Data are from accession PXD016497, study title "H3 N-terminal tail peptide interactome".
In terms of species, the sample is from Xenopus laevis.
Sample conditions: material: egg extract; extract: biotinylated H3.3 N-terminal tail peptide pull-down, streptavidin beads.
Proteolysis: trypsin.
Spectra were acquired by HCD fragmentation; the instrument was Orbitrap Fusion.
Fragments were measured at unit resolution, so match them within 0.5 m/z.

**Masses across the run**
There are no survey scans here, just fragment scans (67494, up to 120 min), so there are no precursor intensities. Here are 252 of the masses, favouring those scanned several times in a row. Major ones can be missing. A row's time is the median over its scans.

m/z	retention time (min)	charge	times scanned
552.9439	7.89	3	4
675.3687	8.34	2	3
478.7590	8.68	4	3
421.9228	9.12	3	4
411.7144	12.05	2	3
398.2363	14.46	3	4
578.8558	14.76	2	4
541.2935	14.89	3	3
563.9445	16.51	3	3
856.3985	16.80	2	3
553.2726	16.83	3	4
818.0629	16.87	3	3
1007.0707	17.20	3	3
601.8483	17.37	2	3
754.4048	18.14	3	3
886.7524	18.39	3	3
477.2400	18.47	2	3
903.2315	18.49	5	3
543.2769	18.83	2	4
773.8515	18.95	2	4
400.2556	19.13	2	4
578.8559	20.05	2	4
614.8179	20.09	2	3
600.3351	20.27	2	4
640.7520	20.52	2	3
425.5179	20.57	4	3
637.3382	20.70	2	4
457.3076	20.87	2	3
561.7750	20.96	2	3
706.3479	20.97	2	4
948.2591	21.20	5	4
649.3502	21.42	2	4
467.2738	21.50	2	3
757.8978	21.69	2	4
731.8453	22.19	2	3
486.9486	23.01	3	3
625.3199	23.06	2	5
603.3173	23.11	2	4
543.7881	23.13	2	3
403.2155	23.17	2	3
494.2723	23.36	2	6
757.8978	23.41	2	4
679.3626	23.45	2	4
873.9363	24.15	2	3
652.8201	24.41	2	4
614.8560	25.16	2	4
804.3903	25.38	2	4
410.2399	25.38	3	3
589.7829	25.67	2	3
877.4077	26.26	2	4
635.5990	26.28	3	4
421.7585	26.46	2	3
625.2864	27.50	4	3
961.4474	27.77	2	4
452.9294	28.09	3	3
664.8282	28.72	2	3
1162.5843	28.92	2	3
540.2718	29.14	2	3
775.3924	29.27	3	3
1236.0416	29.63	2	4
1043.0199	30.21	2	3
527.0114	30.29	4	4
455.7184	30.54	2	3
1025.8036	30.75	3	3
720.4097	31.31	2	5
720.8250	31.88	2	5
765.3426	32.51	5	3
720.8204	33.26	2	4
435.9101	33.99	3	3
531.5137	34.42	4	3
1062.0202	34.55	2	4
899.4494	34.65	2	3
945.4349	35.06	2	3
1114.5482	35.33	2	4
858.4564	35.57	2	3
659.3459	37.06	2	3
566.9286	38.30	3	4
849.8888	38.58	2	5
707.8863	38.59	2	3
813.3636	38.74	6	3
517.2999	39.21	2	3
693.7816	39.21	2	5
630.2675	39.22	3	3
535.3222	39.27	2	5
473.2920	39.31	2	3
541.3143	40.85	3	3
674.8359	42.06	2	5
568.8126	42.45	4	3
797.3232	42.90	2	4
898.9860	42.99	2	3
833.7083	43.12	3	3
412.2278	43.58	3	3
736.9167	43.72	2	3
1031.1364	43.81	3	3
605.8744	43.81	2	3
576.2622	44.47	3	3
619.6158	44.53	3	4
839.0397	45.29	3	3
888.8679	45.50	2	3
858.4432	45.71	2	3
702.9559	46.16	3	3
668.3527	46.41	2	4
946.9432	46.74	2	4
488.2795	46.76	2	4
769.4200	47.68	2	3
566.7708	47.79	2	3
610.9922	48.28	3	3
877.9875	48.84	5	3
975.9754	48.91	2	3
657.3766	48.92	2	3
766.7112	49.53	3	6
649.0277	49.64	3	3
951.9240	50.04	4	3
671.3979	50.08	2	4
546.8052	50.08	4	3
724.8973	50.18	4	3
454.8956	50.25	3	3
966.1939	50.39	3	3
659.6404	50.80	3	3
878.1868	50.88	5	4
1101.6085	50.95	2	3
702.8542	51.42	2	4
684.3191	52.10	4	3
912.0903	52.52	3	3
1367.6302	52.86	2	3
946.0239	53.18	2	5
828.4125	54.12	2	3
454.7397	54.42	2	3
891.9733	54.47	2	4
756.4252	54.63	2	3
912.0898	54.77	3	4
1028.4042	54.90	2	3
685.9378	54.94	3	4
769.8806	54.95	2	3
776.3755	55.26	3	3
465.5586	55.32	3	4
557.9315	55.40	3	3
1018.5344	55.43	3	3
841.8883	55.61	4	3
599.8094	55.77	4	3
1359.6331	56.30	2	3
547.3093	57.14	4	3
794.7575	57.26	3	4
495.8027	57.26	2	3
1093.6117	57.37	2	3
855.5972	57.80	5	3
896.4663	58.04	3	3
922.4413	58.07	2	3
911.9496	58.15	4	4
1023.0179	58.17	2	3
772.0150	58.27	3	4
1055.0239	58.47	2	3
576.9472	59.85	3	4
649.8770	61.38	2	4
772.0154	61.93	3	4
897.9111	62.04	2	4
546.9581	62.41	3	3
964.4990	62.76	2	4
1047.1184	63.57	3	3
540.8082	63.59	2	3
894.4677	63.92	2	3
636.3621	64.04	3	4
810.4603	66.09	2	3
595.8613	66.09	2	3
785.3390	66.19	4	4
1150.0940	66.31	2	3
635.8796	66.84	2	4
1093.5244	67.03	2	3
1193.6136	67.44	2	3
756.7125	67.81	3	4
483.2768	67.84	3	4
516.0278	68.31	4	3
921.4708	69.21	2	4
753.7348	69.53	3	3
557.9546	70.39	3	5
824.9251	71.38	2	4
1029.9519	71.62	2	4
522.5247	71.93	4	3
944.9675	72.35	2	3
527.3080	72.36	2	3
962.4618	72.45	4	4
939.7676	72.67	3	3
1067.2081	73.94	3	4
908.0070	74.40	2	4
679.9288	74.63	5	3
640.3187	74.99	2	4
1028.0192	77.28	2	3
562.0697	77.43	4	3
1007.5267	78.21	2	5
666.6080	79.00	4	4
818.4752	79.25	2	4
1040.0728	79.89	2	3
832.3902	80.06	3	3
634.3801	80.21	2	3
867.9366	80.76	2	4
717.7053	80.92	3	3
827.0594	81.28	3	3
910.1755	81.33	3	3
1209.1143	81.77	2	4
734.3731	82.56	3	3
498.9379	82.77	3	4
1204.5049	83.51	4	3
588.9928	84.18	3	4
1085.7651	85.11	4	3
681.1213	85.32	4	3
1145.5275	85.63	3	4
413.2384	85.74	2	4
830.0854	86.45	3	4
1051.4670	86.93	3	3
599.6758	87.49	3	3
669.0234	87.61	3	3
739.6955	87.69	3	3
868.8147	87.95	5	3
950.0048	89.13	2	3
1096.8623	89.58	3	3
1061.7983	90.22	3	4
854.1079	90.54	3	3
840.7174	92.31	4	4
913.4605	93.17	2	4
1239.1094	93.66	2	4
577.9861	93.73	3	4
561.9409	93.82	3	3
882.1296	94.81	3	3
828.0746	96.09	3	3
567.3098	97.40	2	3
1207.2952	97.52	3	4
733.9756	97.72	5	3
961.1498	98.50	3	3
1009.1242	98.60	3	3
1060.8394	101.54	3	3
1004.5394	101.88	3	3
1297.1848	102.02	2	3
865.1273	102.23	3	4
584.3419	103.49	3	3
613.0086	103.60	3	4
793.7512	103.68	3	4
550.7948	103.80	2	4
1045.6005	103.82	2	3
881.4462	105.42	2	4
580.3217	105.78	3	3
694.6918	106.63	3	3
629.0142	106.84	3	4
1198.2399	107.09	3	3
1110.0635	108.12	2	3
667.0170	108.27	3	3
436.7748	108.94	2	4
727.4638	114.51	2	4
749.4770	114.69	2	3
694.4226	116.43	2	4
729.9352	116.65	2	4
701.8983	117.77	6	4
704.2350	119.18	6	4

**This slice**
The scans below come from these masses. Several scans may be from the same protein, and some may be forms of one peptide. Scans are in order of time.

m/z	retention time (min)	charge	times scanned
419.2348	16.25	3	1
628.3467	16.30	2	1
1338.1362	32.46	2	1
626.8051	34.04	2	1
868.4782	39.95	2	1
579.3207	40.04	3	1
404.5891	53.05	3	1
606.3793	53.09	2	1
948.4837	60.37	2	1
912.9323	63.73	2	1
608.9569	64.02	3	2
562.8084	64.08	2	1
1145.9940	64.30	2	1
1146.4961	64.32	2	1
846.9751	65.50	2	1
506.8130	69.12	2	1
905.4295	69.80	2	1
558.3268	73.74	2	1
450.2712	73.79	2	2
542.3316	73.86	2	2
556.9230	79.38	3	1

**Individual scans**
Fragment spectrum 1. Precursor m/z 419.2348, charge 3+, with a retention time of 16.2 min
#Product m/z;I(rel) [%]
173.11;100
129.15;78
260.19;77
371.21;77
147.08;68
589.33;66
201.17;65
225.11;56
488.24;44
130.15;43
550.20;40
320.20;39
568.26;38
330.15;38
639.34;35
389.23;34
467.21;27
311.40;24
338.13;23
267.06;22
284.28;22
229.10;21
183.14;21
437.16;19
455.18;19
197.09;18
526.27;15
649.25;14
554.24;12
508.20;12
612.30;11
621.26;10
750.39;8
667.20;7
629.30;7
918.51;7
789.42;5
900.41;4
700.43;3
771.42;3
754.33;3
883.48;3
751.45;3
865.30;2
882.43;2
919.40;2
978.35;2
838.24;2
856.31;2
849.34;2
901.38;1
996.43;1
Matched peaks:
147.08 → y1 +K
260.19 → y2 +L
389.23 → y3 +E
488.24 → y4 +V
589.33 → y5 +T
789.42 → y7 +TV
918.51 → y8 +E
201.17 → b2 +LS
338.13 → b3 +H
467.21 → b4 +E
568.26 → b5 +T
667.20 → b6 +V
996.43 → b9 +TVE
129.15 → y1-H2O
771.42 → y7-H2O
900.41 → y8-H2O
183.14 → b2-H2O
320.20 → b3-H2O
550.20 → b5-H2O
649.25 → b6-H2O
750.39 → b7-H2O
173.11 → a2
751.45 → b7-H2O+i
901.38 → y8-H2O+i
919.40 → y8+i
Sequence: LSHETVTVELK (almost certain)
From: Small nuclear ribonucleoprotein Sm D1 (snrpd1.S, Q6GR62)

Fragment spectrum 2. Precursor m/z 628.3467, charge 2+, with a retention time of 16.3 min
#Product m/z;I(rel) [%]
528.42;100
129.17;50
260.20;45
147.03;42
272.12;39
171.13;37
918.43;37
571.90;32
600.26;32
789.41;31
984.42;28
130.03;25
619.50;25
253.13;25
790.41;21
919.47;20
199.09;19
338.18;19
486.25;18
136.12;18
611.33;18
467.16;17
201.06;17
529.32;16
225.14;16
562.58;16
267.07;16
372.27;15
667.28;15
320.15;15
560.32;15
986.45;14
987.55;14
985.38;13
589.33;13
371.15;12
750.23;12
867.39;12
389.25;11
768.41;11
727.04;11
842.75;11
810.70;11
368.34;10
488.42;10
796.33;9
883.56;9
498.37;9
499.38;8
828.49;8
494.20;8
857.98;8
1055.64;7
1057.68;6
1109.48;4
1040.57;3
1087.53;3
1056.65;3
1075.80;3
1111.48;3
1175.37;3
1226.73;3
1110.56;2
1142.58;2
Same neutral mass as scan 1, at another charge and at about the same time. Shared peaks include scan 1's b4, b6, y1, y2, y3, y5, y7 and y8.
Matched peaks:
147.03 → y1 +K
260.20 → y2 +L
389.25 → y3 +E
589.33 → y5 +TV
789.41 → y7 +TV
918.43 → y8 +E
1055.64 → y9 +H
528.42 → y9(2+)
1142.58 → y10 +S
571.90 → y10(2+)
201.06 → b2 +LS
338.18 → b3 +H
467.16 → b4 +E
667.28 → b6 +TV
768.41 → b7 +T
867.39 → b8 +V
1109.48 → b10 +EL
129.17 → y1-H2O
371.15 → y3-H2O
320.15 → b3-H2O
750.23 → b7-H2O
619.50 → p-H2O(2+)
919.47 → y8+i
1056.65 → y9+i
1110.56 → b10+i
Sequence: LSHETVTVELK (almost certain)
From: Small nuclear ribonucleoprotein Sm D1 (snrpd1.S, Q6GR62)

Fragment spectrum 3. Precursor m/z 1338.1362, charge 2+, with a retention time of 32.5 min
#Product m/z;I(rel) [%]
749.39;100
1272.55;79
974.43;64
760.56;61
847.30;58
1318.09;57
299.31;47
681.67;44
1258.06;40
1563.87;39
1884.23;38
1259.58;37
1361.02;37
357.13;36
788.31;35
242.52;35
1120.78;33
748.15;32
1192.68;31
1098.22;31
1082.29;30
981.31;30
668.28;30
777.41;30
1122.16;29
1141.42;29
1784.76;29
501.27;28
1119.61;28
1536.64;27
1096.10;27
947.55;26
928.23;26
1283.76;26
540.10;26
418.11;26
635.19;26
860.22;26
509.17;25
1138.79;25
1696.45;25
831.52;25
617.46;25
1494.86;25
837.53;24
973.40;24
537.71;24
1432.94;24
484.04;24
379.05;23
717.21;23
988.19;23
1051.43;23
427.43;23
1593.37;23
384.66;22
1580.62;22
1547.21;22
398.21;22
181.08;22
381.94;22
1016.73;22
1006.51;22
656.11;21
Matched peaks: nothing assigned
Sequence: unassigned

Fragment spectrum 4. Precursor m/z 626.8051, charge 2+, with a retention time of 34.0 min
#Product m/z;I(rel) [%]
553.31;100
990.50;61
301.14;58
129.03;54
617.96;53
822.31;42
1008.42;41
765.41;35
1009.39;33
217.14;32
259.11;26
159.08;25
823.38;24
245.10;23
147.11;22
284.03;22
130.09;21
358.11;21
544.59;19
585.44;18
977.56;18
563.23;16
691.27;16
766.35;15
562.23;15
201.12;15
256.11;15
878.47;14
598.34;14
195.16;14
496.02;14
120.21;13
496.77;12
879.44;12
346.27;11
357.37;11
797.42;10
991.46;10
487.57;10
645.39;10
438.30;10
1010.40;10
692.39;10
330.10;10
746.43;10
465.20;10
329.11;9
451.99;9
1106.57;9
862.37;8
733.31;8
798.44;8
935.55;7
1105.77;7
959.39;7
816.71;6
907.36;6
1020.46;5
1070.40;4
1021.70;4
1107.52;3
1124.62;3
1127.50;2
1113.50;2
Matched peaks:
147.11 → y1 +K
691.27 → y6
822.31 → y7 +M
1008.42 → y8 +W
553.31 → y9(2+) +P
245.10 → b2 +FP
562.23 → b4 +WM
907.36 → b7 +DTE
1106.57 → b9 +KA
129.03 → y1-H2O
201.12 → y2-NH3
329.11 → y3-NH3
217.14 → a2
346.27 → y3 or y6(2+)
617.96 → p-H2O(2+)
159.08 → immonium W
823.38 → y7+i
1009.39 → y8+i
1107.52 → b9+i
Sequence: FPWMDTEKAK (highly likely)
From: glutathione transferase (hpgds.S, Q7SZA7)

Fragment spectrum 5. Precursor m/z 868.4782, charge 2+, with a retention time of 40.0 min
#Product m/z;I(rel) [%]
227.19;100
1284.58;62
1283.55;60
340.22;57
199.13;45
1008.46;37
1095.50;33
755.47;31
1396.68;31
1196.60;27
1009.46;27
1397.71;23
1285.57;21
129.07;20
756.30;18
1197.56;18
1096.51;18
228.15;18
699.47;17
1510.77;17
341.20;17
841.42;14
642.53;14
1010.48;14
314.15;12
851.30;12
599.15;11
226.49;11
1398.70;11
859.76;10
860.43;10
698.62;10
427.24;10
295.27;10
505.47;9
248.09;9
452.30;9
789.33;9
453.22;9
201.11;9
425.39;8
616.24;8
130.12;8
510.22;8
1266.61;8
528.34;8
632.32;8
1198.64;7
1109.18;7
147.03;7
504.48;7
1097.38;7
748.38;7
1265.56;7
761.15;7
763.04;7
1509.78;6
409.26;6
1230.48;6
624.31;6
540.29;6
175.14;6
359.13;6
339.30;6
Matched peaks:
147.03 → y1 +K
248.09 → y2 +T
748.38 → y6
1008.46 → y8 +PY
1095.50 → y9 +S
1196.60 → y10 +T
1283.55 → y11 +S
642.53 → y11(2+)
1396.68 → y12 +I
1509.78 → y13 +I
755.47 → y13(2+)
227.19 → b2 +LL
340.22 → b3 +I
540.29 → b5 +IS
129.07 → y1-H2O
359.13 → y3-H2O
616.24 → y5-H2O
1265.56 → y11-H2O
1266.61 → y11-NH3
624.31 → b6-NH3
199.13 → a2
425.39 → a4
859.76 → p-H2O(2+)
860.43 → p-NH3(2+)
1009.46 → y8+i
1096.51 → y9+i
1197.56 → y10+i
1397.71 → y12+i
Sequence: LLIISTSPYNEKETK (almost certain)
From: RuvB-like 2 (ruvbl2, Q9DE27)

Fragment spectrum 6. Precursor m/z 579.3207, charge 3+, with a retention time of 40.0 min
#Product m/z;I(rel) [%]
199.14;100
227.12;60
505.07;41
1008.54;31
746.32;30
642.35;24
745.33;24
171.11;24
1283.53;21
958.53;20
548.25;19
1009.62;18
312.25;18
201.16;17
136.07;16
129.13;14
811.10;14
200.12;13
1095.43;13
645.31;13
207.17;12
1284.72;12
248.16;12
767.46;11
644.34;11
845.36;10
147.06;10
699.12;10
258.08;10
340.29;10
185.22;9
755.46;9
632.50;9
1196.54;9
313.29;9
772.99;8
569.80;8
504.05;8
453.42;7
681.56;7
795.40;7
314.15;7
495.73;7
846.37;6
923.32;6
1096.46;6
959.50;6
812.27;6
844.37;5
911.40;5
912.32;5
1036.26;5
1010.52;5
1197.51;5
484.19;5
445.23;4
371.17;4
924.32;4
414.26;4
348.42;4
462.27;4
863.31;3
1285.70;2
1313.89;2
The same neutral mass as scan 5, at another charge and at about the same time. Shared peaks include scan 5's y1, y2, y8, y9, y10, y11, y11(2+) and y13(2+).
Matched peaks:
147.06 → y1 +K
248.16 → y2 +T
911.40 → y7
1008.54 → y8 +P
1095.43 → y9 +S
548.25 → y9(2+)
1196.54 → y10 +T
1283.53 → y11 +S
642.35 → y11(2+)
699.12 → y12(2+) +I
755.46 → y13(2+) +I
504.05 → y13(3+)
227.12 → b2 +LL
340.29 → b3 +I
453.42 → b4 +I
745.33 → b13(2+)
795.40 → b14(2+) +T
129.13 → y1-H2O
495.73 → y8-H2O(2+)
746.32 → y13-H2O(2+)
199.14 → a2
312.25 → a3
505.07 → y4 or y8(2+)
136.07 → immonium Y
1009.62 → y8+i
1096.46 → y9+i
1197.51 → y10+i
1284.72 → y11+i
Sequence: LLIISTSPYNEKETK (almost certain)
From: RuvB-like 2 (ruvbl2, Q9DE27)

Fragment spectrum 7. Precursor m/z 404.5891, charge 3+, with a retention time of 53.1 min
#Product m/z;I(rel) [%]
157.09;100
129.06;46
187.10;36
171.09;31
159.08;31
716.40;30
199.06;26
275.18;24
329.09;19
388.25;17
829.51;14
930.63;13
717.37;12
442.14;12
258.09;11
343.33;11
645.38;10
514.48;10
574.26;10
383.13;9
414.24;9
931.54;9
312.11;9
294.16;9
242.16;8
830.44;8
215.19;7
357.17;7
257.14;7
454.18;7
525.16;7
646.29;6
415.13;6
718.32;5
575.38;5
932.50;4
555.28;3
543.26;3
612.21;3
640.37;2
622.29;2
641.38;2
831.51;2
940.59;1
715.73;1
Matched peaks:
275.18 → y2 +KK
388.25 → y3 +I
574.26 → y4 +W
645.38 → y5 +A
716.40 → y6 +A
829.51 → y7 +I
930.63 → y8 +T
514.48 → y9(2+) +P
343.33 → y9(3+)
383.13 → b4
129.06 → y1-H2O
257.14 → y2-H2O
258.09 → y2-NH3
157.09 → a2
159.08 → immonium W
575.38 → y4+i
717.37 → y6+i
830.44 → y7+i
931.54 → y8+i
Sequence: AIPTIAAWIKK (almost certain)
From: glutathione transferase (hpgds.S, Q7SZA7)

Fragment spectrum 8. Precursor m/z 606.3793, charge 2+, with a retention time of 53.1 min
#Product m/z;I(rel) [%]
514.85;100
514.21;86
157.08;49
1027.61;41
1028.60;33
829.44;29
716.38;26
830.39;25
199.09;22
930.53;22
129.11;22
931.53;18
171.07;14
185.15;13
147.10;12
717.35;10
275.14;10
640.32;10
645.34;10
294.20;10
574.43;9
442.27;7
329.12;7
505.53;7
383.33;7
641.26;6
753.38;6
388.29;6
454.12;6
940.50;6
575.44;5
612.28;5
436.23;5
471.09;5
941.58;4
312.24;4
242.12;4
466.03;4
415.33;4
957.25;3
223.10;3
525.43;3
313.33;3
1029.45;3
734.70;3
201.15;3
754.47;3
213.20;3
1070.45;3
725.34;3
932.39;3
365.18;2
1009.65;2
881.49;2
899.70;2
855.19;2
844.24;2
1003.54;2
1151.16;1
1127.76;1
Same neutral mass as scan 7, at another charge and at about the same time. The peaks in common include scan 7's y2, y3, y4, y5, y6, y7, y8 and y9(2+).
Matched peaks:
147.10 → y1 +K
275.14 → y2 +K
388.29 → y3 +I
574.43 → y4 +W
645.34 → y5 +A
716.38 → y6 +A
829.44 → y7 +I
415.33 → y7(2+)
930.53 → y8 +T
1027.61 → y9 +P
514.21 → y9(2+)
185.15 → b2 +AI
383.33 → b4 +PT
129.11 → y1-H2O
1009.65 → y9-H2O
365.18 → b4-H2O
157.08 → a2
717.35 → y6+i
1028.60 → y9+i
Sequence: AIPTIAAWIKK (almost certain)
From: glutathione transferase (hpgds.S, Q7SZA7)

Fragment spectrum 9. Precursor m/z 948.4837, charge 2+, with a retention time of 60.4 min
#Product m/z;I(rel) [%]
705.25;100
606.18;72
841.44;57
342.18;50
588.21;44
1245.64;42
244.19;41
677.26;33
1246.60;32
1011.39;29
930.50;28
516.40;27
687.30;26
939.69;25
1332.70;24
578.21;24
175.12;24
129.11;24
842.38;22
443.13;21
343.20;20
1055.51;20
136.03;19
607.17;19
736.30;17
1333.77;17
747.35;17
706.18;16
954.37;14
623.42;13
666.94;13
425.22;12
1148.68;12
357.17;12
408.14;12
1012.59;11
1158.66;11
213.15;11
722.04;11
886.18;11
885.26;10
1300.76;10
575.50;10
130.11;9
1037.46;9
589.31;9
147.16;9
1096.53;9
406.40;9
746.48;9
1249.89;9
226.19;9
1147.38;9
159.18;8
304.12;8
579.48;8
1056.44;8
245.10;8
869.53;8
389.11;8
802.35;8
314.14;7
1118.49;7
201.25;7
Matched peaks:
175.12 → y1 +R
516.40 → y4 +LLD
841.44 → y7 +PID
1148.68 → y10 +HGI
1245.64 → y11 +P
623.42 → y11(2+)
1332.70 → y12 +S
666.94 → y12(2+)
869.53 → y15(2+) +NYQ
159.18 → b2 +GT
885.26 → b8
1055.51 → b10 +GI
747.35 → b14(2+)
722.04 → y13-H2O(2+)
1037.46 → b10-H2O
408.14 → a4
939.69 → p-H2O(2+)
136.03 → immonium Y
842.38 → y7+i
1056.44 → b10+i
1246.60 → y11+i
1333.77 → y12+i
Sequence: GTNYQSPHGIPIDLLDR (almost certain)
From: RuvB-like 2 (ruvbl2, Q9DE27)

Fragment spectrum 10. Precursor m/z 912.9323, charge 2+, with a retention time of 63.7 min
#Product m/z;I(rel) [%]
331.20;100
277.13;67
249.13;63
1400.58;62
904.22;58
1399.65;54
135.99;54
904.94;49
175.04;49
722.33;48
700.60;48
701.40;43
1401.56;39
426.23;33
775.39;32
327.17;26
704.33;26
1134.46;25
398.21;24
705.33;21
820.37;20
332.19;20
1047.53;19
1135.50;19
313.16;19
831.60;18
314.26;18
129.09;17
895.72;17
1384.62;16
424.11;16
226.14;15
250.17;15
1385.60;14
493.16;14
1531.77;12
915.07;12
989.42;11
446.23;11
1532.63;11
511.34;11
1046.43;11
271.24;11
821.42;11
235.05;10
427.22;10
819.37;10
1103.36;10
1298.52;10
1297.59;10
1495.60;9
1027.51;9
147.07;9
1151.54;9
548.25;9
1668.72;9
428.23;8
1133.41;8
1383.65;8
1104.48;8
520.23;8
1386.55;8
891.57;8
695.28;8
Matched peaks:
175.04 → y1 +R
331.20 → y2 +R
446.23 → y3 +D
722.33 → y5 +FE
1151.54 → y9
831.60 → y13(2+)
277.13 → b2 +YL
424.11 → b3 +F
511.34 → b4 +S
1103.36 → b9
313.16 → y2-H2O
704.33 → y5-H2O
819.37 → y6-H2O
820.37 → y6-NH3
1046.43 → y8-H2O
1047.53 → y8-NH3
1134.46 → y9-NH3
1297.59 → y10-NH3
1383.65 → y11-H2O
1384.62 → y11-NH3
493.16 → b4-H2O
249.13 → a2
904.22 → p-H2O(2+)
821.42 → y6-NH3+i
1104.48 → b9+i
1135.50 → y9-NH3+i
1298.52 → y10-NH3+i
1385.60 → y11-NH3+i
Sequence: YLFSYSNIDFEDRR (almost certain)
From: glutathione transferase (hpgds.S, Q7SZA7)

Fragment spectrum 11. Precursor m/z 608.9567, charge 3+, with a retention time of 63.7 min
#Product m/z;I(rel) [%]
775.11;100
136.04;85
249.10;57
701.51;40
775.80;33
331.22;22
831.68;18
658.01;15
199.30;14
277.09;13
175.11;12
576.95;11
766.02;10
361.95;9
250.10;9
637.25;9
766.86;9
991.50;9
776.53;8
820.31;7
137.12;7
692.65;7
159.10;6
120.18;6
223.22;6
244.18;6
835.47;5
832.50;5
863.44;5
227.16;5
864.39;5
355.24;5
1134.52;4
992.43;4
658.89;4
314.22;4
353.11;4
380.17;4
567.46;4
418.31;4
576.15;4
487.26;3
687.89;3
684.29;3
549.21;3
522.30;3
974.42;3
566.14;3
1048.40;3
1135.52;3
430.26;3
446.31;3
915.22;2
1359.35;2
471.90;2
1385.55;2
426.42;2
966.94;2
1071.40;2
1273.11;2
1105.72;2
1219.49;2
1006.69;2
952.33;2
The same neutral mass as scan 10, at another charge and at about the same time. Shared peaks include that scan's b2, y1, y2, y3 and y13(2+).
Matched peaks:
175.11 → y1 +R
331.22 → y2 +R
446.31 → y3 +D
361.95 → y5(2+) +FE
576.15 → y9(2+)
658.01 → y10(2+) +Y
701.51 → y11(2+) +S
775.11 → y12(2+) +F
831.68 → y13(2+) +L
277.09 → b2 +YL
314.22 → y2-NH3
820.31 → y6-NH3
1134.52 → y9-NH3
766.02 → y12-H2O(2+)
249.10 → a2
120.18 → immonium F
136.04 → immonium Y
1135.52 → y9-NH3+i
Sequence: YLFSYSNIDFEDRR (almost certain)
From: glutathione transferase (hpgds.S, Q7SZA7)

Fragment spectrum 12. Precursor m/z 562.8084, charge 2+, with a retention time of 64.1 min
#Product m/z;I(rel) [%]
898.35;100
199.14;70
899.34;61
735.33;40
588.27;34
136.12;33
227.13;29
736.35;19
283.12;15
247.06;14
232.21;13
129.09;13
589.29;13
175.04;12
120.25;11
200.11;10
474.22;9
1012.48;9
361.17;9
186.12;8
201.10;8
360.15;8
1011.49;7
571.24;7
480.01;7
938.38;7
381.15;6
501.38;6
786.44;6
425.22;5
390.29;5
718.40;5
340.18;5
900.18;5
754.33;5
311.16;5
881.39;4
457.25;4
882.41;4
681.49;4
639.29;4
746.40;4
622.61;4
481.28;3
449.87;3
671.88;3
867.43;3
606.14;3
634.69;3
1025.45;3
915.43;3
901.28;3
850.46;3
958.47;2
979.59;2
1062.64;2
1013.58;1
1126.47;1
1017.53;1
Matched peaks:
175.04 → y1 +R
232.21 → y2 +G
361.17 → y3 +E
474.22 → y4 +L
588.27 → y5 +N
735.33 → y6 +F
898.35 → y7 +Y
449.87 → y7(2+)
1011.49 → y8 +I
227.13 → b2 +LI
390.29 → b3 +Y
457.25 → y4-NH3
571.24 → y5-NH3
718.40 → y6-NH3
881.39 → y7-NH3
746.40 → b6-H2O
199.14 → a2
136.12 → immonium Y
589.29 → y5+i
736.35 → y6+i
899.34 → y7+i
Sequence: LIYFNLEGR (almost certain)
From: glutathione transferase (hpgds.S, Q7SZA7)

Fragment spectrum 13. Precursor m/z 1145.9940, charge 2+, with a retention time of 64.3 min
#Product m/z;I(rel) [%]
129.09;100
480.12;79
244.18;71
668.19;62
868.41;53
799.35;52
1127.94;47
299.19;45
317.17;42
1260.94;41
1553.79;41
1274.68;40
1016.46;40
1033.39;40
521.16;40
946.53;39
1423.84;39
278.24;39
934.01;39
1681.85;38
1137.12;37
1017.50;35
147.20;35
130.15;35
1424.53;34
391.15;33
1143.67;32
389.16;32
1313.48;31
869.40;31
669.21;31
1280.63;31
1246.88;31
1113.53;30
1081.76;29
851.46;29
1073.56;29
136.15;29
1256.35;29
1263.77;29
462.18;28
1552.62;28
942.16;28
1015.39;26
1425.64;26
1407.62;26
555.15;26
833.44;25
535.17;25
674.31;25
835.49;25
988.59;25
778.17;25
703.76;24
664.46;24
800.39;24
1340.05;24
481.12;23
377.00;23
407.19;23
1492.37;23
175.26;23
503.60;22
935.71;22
Matched peaks:
147.20 → y1 +K
278.24 → y2 +M
407.19 → y3 +E
521.16 → y4 +N
668.19 → y5 +F
799.35 → y6 +M
946.53 → y7 +F
1423.84 → y11
1552.62 → y12 +E
317.17 → b3 +STQ
480.12 → b4 +Y
868.41 → b7 +MKE
1274.68 → b10 +YQD
129.09 → y1-H2O
299.19 → b3-H2O
462.18 → b4-H2O
851.46 → b7-NH3
1137.12 → p-H2O(2+)
136.15 → immonium Y
481.12 → b4+i
669.21 → y5+i
800.39 → y6+i
869.40 → b7+i
Sequence: STQYMKEYQDAFMFNEMK (almost certain)
From: RuvB-like 2 (ruvbl2, Q9DE27)

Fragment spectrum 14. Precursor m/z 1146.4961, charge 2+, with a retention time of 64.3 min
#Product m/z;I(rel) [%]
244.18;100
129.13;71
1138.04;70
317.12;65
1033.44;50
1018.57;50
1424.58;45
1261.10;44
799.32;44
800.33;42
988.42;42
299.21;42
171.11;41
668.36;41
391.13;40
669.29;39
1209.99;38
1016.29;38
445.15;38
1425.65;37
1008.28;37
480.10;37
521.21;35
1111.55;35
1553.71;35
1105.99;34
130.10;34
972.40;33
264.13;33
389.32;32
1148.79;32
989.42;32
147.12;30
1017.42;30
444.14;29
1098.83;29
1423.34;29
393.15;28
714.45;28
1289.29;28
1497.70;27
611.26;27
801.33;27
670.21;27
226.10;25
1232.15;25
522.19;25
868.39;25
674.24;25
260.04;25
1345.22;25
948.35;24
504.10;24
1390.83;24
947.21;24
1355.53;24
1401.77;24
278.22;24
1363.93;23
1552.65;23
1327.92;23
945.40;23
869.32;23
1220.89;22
Matched peaks:
147.12 → y1 +K
278.22 → y2 +M
521.21 → y4 +NE
668.36 → y5 +F
799.32 → y6 +M
1552.65 → y12
988.42 → y15(2+) +YMK
317.12 → b3 +STQ
480.10 → b4 +Y
611.26 → b5 +M
868.39 → b7 +KE
129.13 → y1-H2O
260.04 → y2-H2O
504.10 → y4-NH3
171.11 → b2-H2O
299.21 → b3-H2O
Sequence: STQYMKEYQDAFMFNEMK with an M+1 precursor (highly likely) / STQYMKEYQDAFMFN(deam)EMK (less likely)
The extra dalton could be deamidation or an isotope peak.
From: RuvB-like 2 (ruvbl2, Q9DE27)

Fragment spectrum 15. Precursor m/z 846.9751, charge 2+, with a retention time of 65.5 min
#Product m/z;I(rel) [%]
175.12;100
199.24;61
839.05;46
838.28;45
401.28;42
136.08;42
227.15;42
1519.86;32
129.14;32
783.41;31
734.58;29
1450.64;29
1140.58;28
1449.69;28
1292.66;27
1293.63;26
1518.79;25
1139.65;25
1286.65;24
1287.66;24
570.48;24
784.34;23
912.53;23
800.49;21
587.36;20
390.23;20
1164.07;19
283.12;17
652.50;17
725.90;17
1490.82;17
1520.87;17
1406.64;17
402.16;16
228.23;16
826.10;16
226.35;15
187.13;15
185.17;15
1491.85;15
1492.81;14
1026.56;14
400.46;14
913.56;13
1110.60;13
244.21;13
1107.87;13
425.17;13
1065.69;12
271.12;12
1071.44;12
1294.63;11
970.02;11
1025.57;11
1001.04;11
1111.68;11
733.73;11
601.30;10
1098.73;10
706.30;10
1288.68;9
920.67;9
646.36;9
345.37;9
Relative to scan 12, this peptide measures about 568.33 Da heavier. The peaks in common include that scan's b2, b3 and y1. Moved by the same mass: that scan's y2 to 800.49 (y7 here).
Matched peaks:
175.12 → y1 +R
401.28 → y3 +IL
587.36 → y5 +GE
800.49 → y7 +GR
652.50 → y11(2+)
227.15 → b2 +LI
390.23 → b3 +Y
1292.66 → b11
1518.79 → b13 +IL
271.12 → y2-NH3
783.41 → y7-NH3
912.53 → y8-NH3
1025.57 → y9-NH3
1139.65 → y10-NH3
1286.65 → y11-NH3
199.24 → a2
1490.82 → a13
838.28 → p-H2O(2+)
136.08 → immonium Y
913.56 → y8-NH3+i
1287.66 → y11-NH3+i
1293.63 → b11+i
Sequence: LIYFNLEGRGEILR (almost certain)
From: glutathione transferase (hpgds.S, Q7SZA7)

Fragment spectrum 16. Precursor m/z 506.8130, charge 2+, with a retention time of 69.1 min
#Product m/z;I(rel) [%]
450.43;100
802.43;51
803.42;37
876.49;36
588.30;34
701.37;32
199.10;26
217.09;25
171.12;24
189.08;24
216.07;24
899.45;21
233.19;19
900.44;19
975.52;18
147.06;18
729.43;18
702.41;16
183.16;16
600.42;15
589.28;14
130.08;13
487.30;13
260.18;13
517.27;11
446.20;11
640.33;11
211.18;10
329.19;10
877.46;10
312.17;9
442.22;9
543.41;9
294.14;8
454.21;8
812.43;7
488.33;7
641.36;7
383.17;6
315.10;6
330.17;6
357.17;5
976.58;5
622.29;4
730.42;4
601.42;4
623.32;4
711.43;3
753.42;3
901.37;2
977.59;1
Against scan 8, this peptide measures about 199.13 Da lighter. The peaks in common include scan 8's y1. Shifted by that mass: that scan's y5 to 446.20 (y3 here), y6 to 517.27 (y4 here).
Matched peaks:
147.06 → y1 +K
260.18 → y2 +I
446.20 → y3 +W
517.27 → y4 +A
588.30 → y5 +A
701.37 → y6 +I
802.43 → y7 +T
899.45 → y8 +P
450.43 → y8(2+)
211.18 → b2 +IP
312.17 → b3 +T
753.42 → b7
130.08 → y1-NH3
294.14 → b3-H2O
183.16 → a2
589.28 → y5+i
702.41 → y6+i
Sequence: IPTIAAWIK (almost certain)
From: glutathione transferase (hpgds.S, Q7SZA7)

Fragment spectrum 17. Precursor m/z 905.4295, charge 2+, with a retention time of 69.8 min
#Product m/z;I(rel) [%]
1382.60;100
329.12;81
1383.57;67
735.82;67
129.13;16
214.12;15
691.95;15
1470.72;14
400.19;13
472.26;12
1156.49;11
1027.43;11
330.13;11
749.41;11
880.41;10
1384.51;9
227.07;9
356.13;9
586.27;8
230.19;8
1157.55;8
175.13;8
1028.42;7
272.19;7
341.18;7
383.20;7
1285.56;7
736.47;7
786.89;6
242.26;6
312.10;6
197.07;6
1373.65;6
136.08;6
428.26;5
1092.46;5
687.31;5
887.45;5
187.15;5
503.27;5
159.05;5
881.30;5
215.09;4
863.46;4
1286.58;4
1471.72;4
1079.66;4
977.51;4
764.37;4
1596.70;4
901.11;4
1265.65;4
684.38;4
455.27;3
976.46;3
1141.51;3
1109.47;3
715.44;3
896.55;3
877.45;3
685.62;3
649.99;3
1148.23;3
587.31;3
Matched peaks:
175.13 → y1 +R
472.26 → y4 +PVT
586.27 → y5 +N
749.41 → y6 +Y
880.41 → y7 +M
1027.43 → y8 +F
1156.49 → y9 +E
1285.56 → y10 +E
1382.60 → y11 +P
691.95 → y11(2+)
1596.70 → y13 +DV
214.12 → b2 +VN
329.12 → b3 +D
428.26 → b4 +V
455.27 → y4-NH3
863.46 → y7-NH3
197.07 → b2-NH3
312.10 → b3-NH3
400.19 → a4
896.55 → p-H2O(2+)
136.08 → immonium Y
587.31 → y5+i
881.30 → y7+i
1028.42 → y8+i
1157.55 → y9+i
1286.58 → y10+i
1383.57 → y11+i
Sequence: VNDVPEEFMYNPVTR (almost certain)
From: Protein transport protein Sec24A (sec24a.L, A0A974HSI1)

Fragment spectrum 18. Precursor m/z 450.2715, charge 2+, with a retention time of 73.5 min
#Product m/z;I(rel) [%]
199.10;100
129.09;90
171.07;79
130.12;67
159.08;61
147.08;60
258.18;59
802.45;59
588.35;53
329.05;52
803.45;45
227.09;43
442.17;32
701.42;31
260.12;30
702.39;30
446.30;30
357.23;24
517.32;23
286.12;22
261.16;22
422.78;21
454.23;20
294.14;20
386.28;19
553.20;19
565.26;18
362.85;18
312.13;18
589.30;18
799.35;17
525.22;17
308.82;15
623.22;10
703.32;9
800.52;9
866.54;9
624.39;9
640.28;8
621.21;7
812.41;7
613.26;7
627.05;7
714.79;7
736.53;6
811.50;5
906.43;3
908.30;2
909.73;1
Compared with scan 16, the neutral mass is about 113.08 Da lighter. Recurring here: scan 16's y1, y2, y3, y4, y5, y6 and y7. Shifted by that mass: that scan's b3 to 199.10 (b2 here), b7 to 640.28 (b6 here).
Matched peaks:
147.08 → y1 +K
260.12 → y2 +I
446.30 → y3 +W
517.32 → y4 +A
588.35 → y5 +A
701.42 → y6 +I
802.45 → y7 +T
199.10 → b2 +PT
312.13 → b3 +I
454.23 → b5 +AA
640.28 → b6 +W
129.09 → y1-H2O
294.14 → b3-H2O
171.07 → a2
159.08 → immonium W
589.30 → y5+i
Sequence: PTIAAWIK (almost certain)
From: glutathione transferase (hpgds.S, Q7SZA7)

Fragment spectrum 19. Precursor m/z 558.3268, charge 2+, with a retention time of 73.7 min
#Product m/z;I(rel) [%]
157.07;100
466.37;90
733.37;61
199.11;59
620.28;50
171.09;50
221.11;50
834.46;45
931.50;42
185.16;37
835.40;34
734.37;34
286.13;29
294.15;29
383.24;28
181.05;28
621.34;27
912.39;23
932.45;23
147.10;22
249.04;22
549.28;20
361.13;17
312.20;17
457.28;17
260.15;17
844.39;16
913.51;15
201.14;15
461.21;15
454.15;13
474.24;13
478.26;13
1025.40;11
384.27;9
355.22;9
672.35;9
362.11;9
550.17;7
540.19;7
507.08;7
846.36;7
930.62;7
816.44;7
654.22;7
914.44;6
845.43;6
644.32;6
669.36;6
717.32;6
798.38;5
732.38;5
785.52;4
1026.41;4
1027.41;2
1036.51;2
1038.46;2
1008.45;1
Against scan 8, the neutral mass is about 96.10 Da lighter. Recurring here: scan 8's b2, b4 and y1. Moved by the same mass: scan 8's y4 to 478.26 (y3 here), y6 to 620.28 (y5 here), y7 to 733.37 (y6 here), y8 to 834.46 (y7 here), y9 to 931.50 (y8 here).
Matched peaks:
147.10 → y1 +K
260.15 → y2 +I
478.26 → y3 +W(diox)
620.28 → y5 +AA
733.37 → y6 +I
834.46 → y7 +T
931.50 → y8 +P
466.37 → y8(2+)
185.16 → b2 +AI
383.24 → b4 +PT
461.21 → y3-NH3
816.44 → y7-H2O
457.28 → y8-H2O(2+)
157.07 → a2
355.22 → a4
384.27 → b4+i
621.34 → y5+i
734.37 → y6+i
932.45 → y8+i
Sequence: AIPTIAAW(diox)IK (highly likely)
From: glutathione transferase (hpgds.S, Q7SZA7)

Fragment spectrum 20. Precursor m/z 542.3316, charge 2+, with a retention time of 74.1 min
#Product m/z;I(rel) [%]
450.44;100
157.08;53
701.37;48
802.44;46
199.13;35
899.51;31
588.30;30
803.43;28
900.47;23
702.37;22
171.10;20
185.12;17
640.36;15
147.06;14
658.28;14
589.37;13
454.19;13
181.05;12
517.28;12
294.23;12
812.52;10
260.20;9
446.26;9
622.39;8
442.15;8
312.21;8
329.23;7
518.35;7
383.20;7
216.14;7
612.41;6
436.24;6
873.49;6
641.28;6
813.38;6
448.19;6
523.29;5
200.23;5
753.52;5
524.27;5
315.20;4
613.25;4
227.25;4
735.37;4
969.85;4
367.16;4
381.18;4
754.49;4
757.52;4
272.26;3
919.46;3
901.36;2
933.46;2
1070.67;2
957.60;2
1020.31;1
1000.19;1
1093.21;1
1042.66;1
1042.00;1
Compared with scan 19, the neutral mass is about 31.99 Da lighter. Shared peaks include scan 19's b2, b4, y1 and y2. Moved by the same mass: that scan's y3 to 446.26, y5 to 588.30, y6 to 701.37, y7 to 802.44, y8 to 899.51.
Matched peaks:
147.06 → y1 +K
260.20 → y2 +I
446.26 → y3 +W
517.28 → y4 +A
588.30 → y5 +A
701.37 → y6 +I
802.44 → y7 +T
899.51 → y8 +P
450.44 → y8(2+)
185.12 → b2 +AI
383.20 → b4 +PT
919.46 → b9-H2O
157.08 → a2
589.37 → y5+i
702.37 → y6+i
803.43 → y7+i
Sequence: AIPTIAAWIK (almost certain)
From: glutathione transferase (hpgds.S, Q7SZA7)

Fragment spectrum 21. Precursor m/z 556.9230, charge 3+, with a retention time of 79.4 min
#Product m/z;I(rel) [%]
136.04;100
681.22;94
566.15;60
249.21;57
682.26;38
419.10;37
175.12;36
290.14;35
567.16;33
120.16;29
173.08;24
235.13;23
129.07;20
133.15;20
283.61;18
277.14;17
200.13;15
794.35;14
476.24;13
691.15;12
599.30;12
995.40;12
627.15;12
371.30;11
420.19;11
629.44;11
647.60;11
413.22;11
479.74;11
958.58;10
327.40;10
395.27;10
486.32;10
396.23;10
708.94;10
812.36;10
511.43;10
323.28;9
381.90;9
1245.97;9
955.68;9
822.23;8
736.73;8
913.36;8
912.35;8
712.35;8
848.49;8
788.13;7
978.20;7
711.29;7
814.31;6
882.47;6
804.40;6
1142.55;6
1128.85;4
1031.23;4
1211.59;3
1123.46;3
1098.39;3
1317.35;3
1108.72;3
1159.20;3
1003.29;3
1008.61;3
Against scan 11, this peptide measures about 156.10 Da lighter. Shared peaks include scan 11's b2 and y1. Moved by the same mass, divided by the ion's charge: scan 11's y3 to 290.14 (y2 here), y5(2+) to 283.61 (y4(2+) here).
Matched peaks:
175.12 → y1 +R
290.14 → y2 +D
419.10 → y3 +E
566.15 → y4 +F
283.61 → y4(2+)
681.22 → y5 +D
794.35 → y6 +I
995.40 → y8 +SN
277.14 → b2 +YL
249.21 → a2
120.16 → immonium F
136.04 → immonium Y
420.19 → y3+i
682.26 → y5+i
Sequence: YLFSYSNIDFEDR (almost certain)
From: glutathione transferase (hpgds.S, Q7SZA7)

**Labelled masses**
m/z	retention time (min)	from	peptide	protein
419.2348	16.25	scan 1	LSHETVTVELK	snrpd1.S
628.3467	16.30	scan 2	LSHETVTVELK	snrpd1.S
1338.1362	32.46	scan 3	unknown	-
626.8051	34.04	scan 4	FPWMDTEKAK	hpgds.S
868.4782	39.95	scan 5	LLIISTSPYNEKETK	ruvbl2
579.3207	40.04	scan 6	LLIISTSPYNEKETK	ruvbl2
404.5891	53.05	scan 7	AIPTIAAWIKK	hpgds.S
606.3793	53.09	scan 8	AIPTIAAWIKK	hpgds.S
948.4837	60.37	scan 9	GTNYQSPHGIPIDLLDR	ruvbl2
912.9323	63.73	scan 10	YLFSYSNIDFEDRR	hpgds.S
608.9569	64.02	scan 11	YLFSYSNIDFEDRR	hpgds.S
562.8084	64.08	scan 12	LIYFNLEGR	hpgds.S
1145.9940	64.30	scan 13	STQYMKEYQDAFMFNEMK	ruvbl2
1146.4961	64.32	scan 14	STQYMKEYQDAFMFNEMK with an M+1 precursor	ruvbl2
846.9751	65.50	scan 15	LIYFNLEGRGEILR	hpgds.S
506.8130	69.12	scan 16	IPTIAAWIK	hpgds.S
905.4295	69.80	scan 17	VNDVPEEFMYNPVTR	sec24a.L
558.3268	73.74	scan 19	AIPTIAAW(diox)IK	hpgds.S
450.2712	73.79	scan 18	PTIAAWIK	hpgds.S
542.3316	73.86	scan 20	AIPTIAAWIK	hpgds.S
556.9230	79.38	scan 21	YLFSYSNIDFEDR	hpgds.S

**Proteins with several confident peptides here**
- Scans 4, 7, 8, 10, 11, 12, 15, 16, 18, 19, 20 and 21: 9 peptides of glutathione transferase (hpgds.S, Q7SZA7). These scans cover residues 6-33, 102-111 and 178-188 of its 197 residues.
- Scans 5, 6, 9, 13 and 14: 3 peptides of RuvB-like 2 (ruvbl2, Q9DE27). These scans cover residues 336-367 and 438-455 of its 462 residues.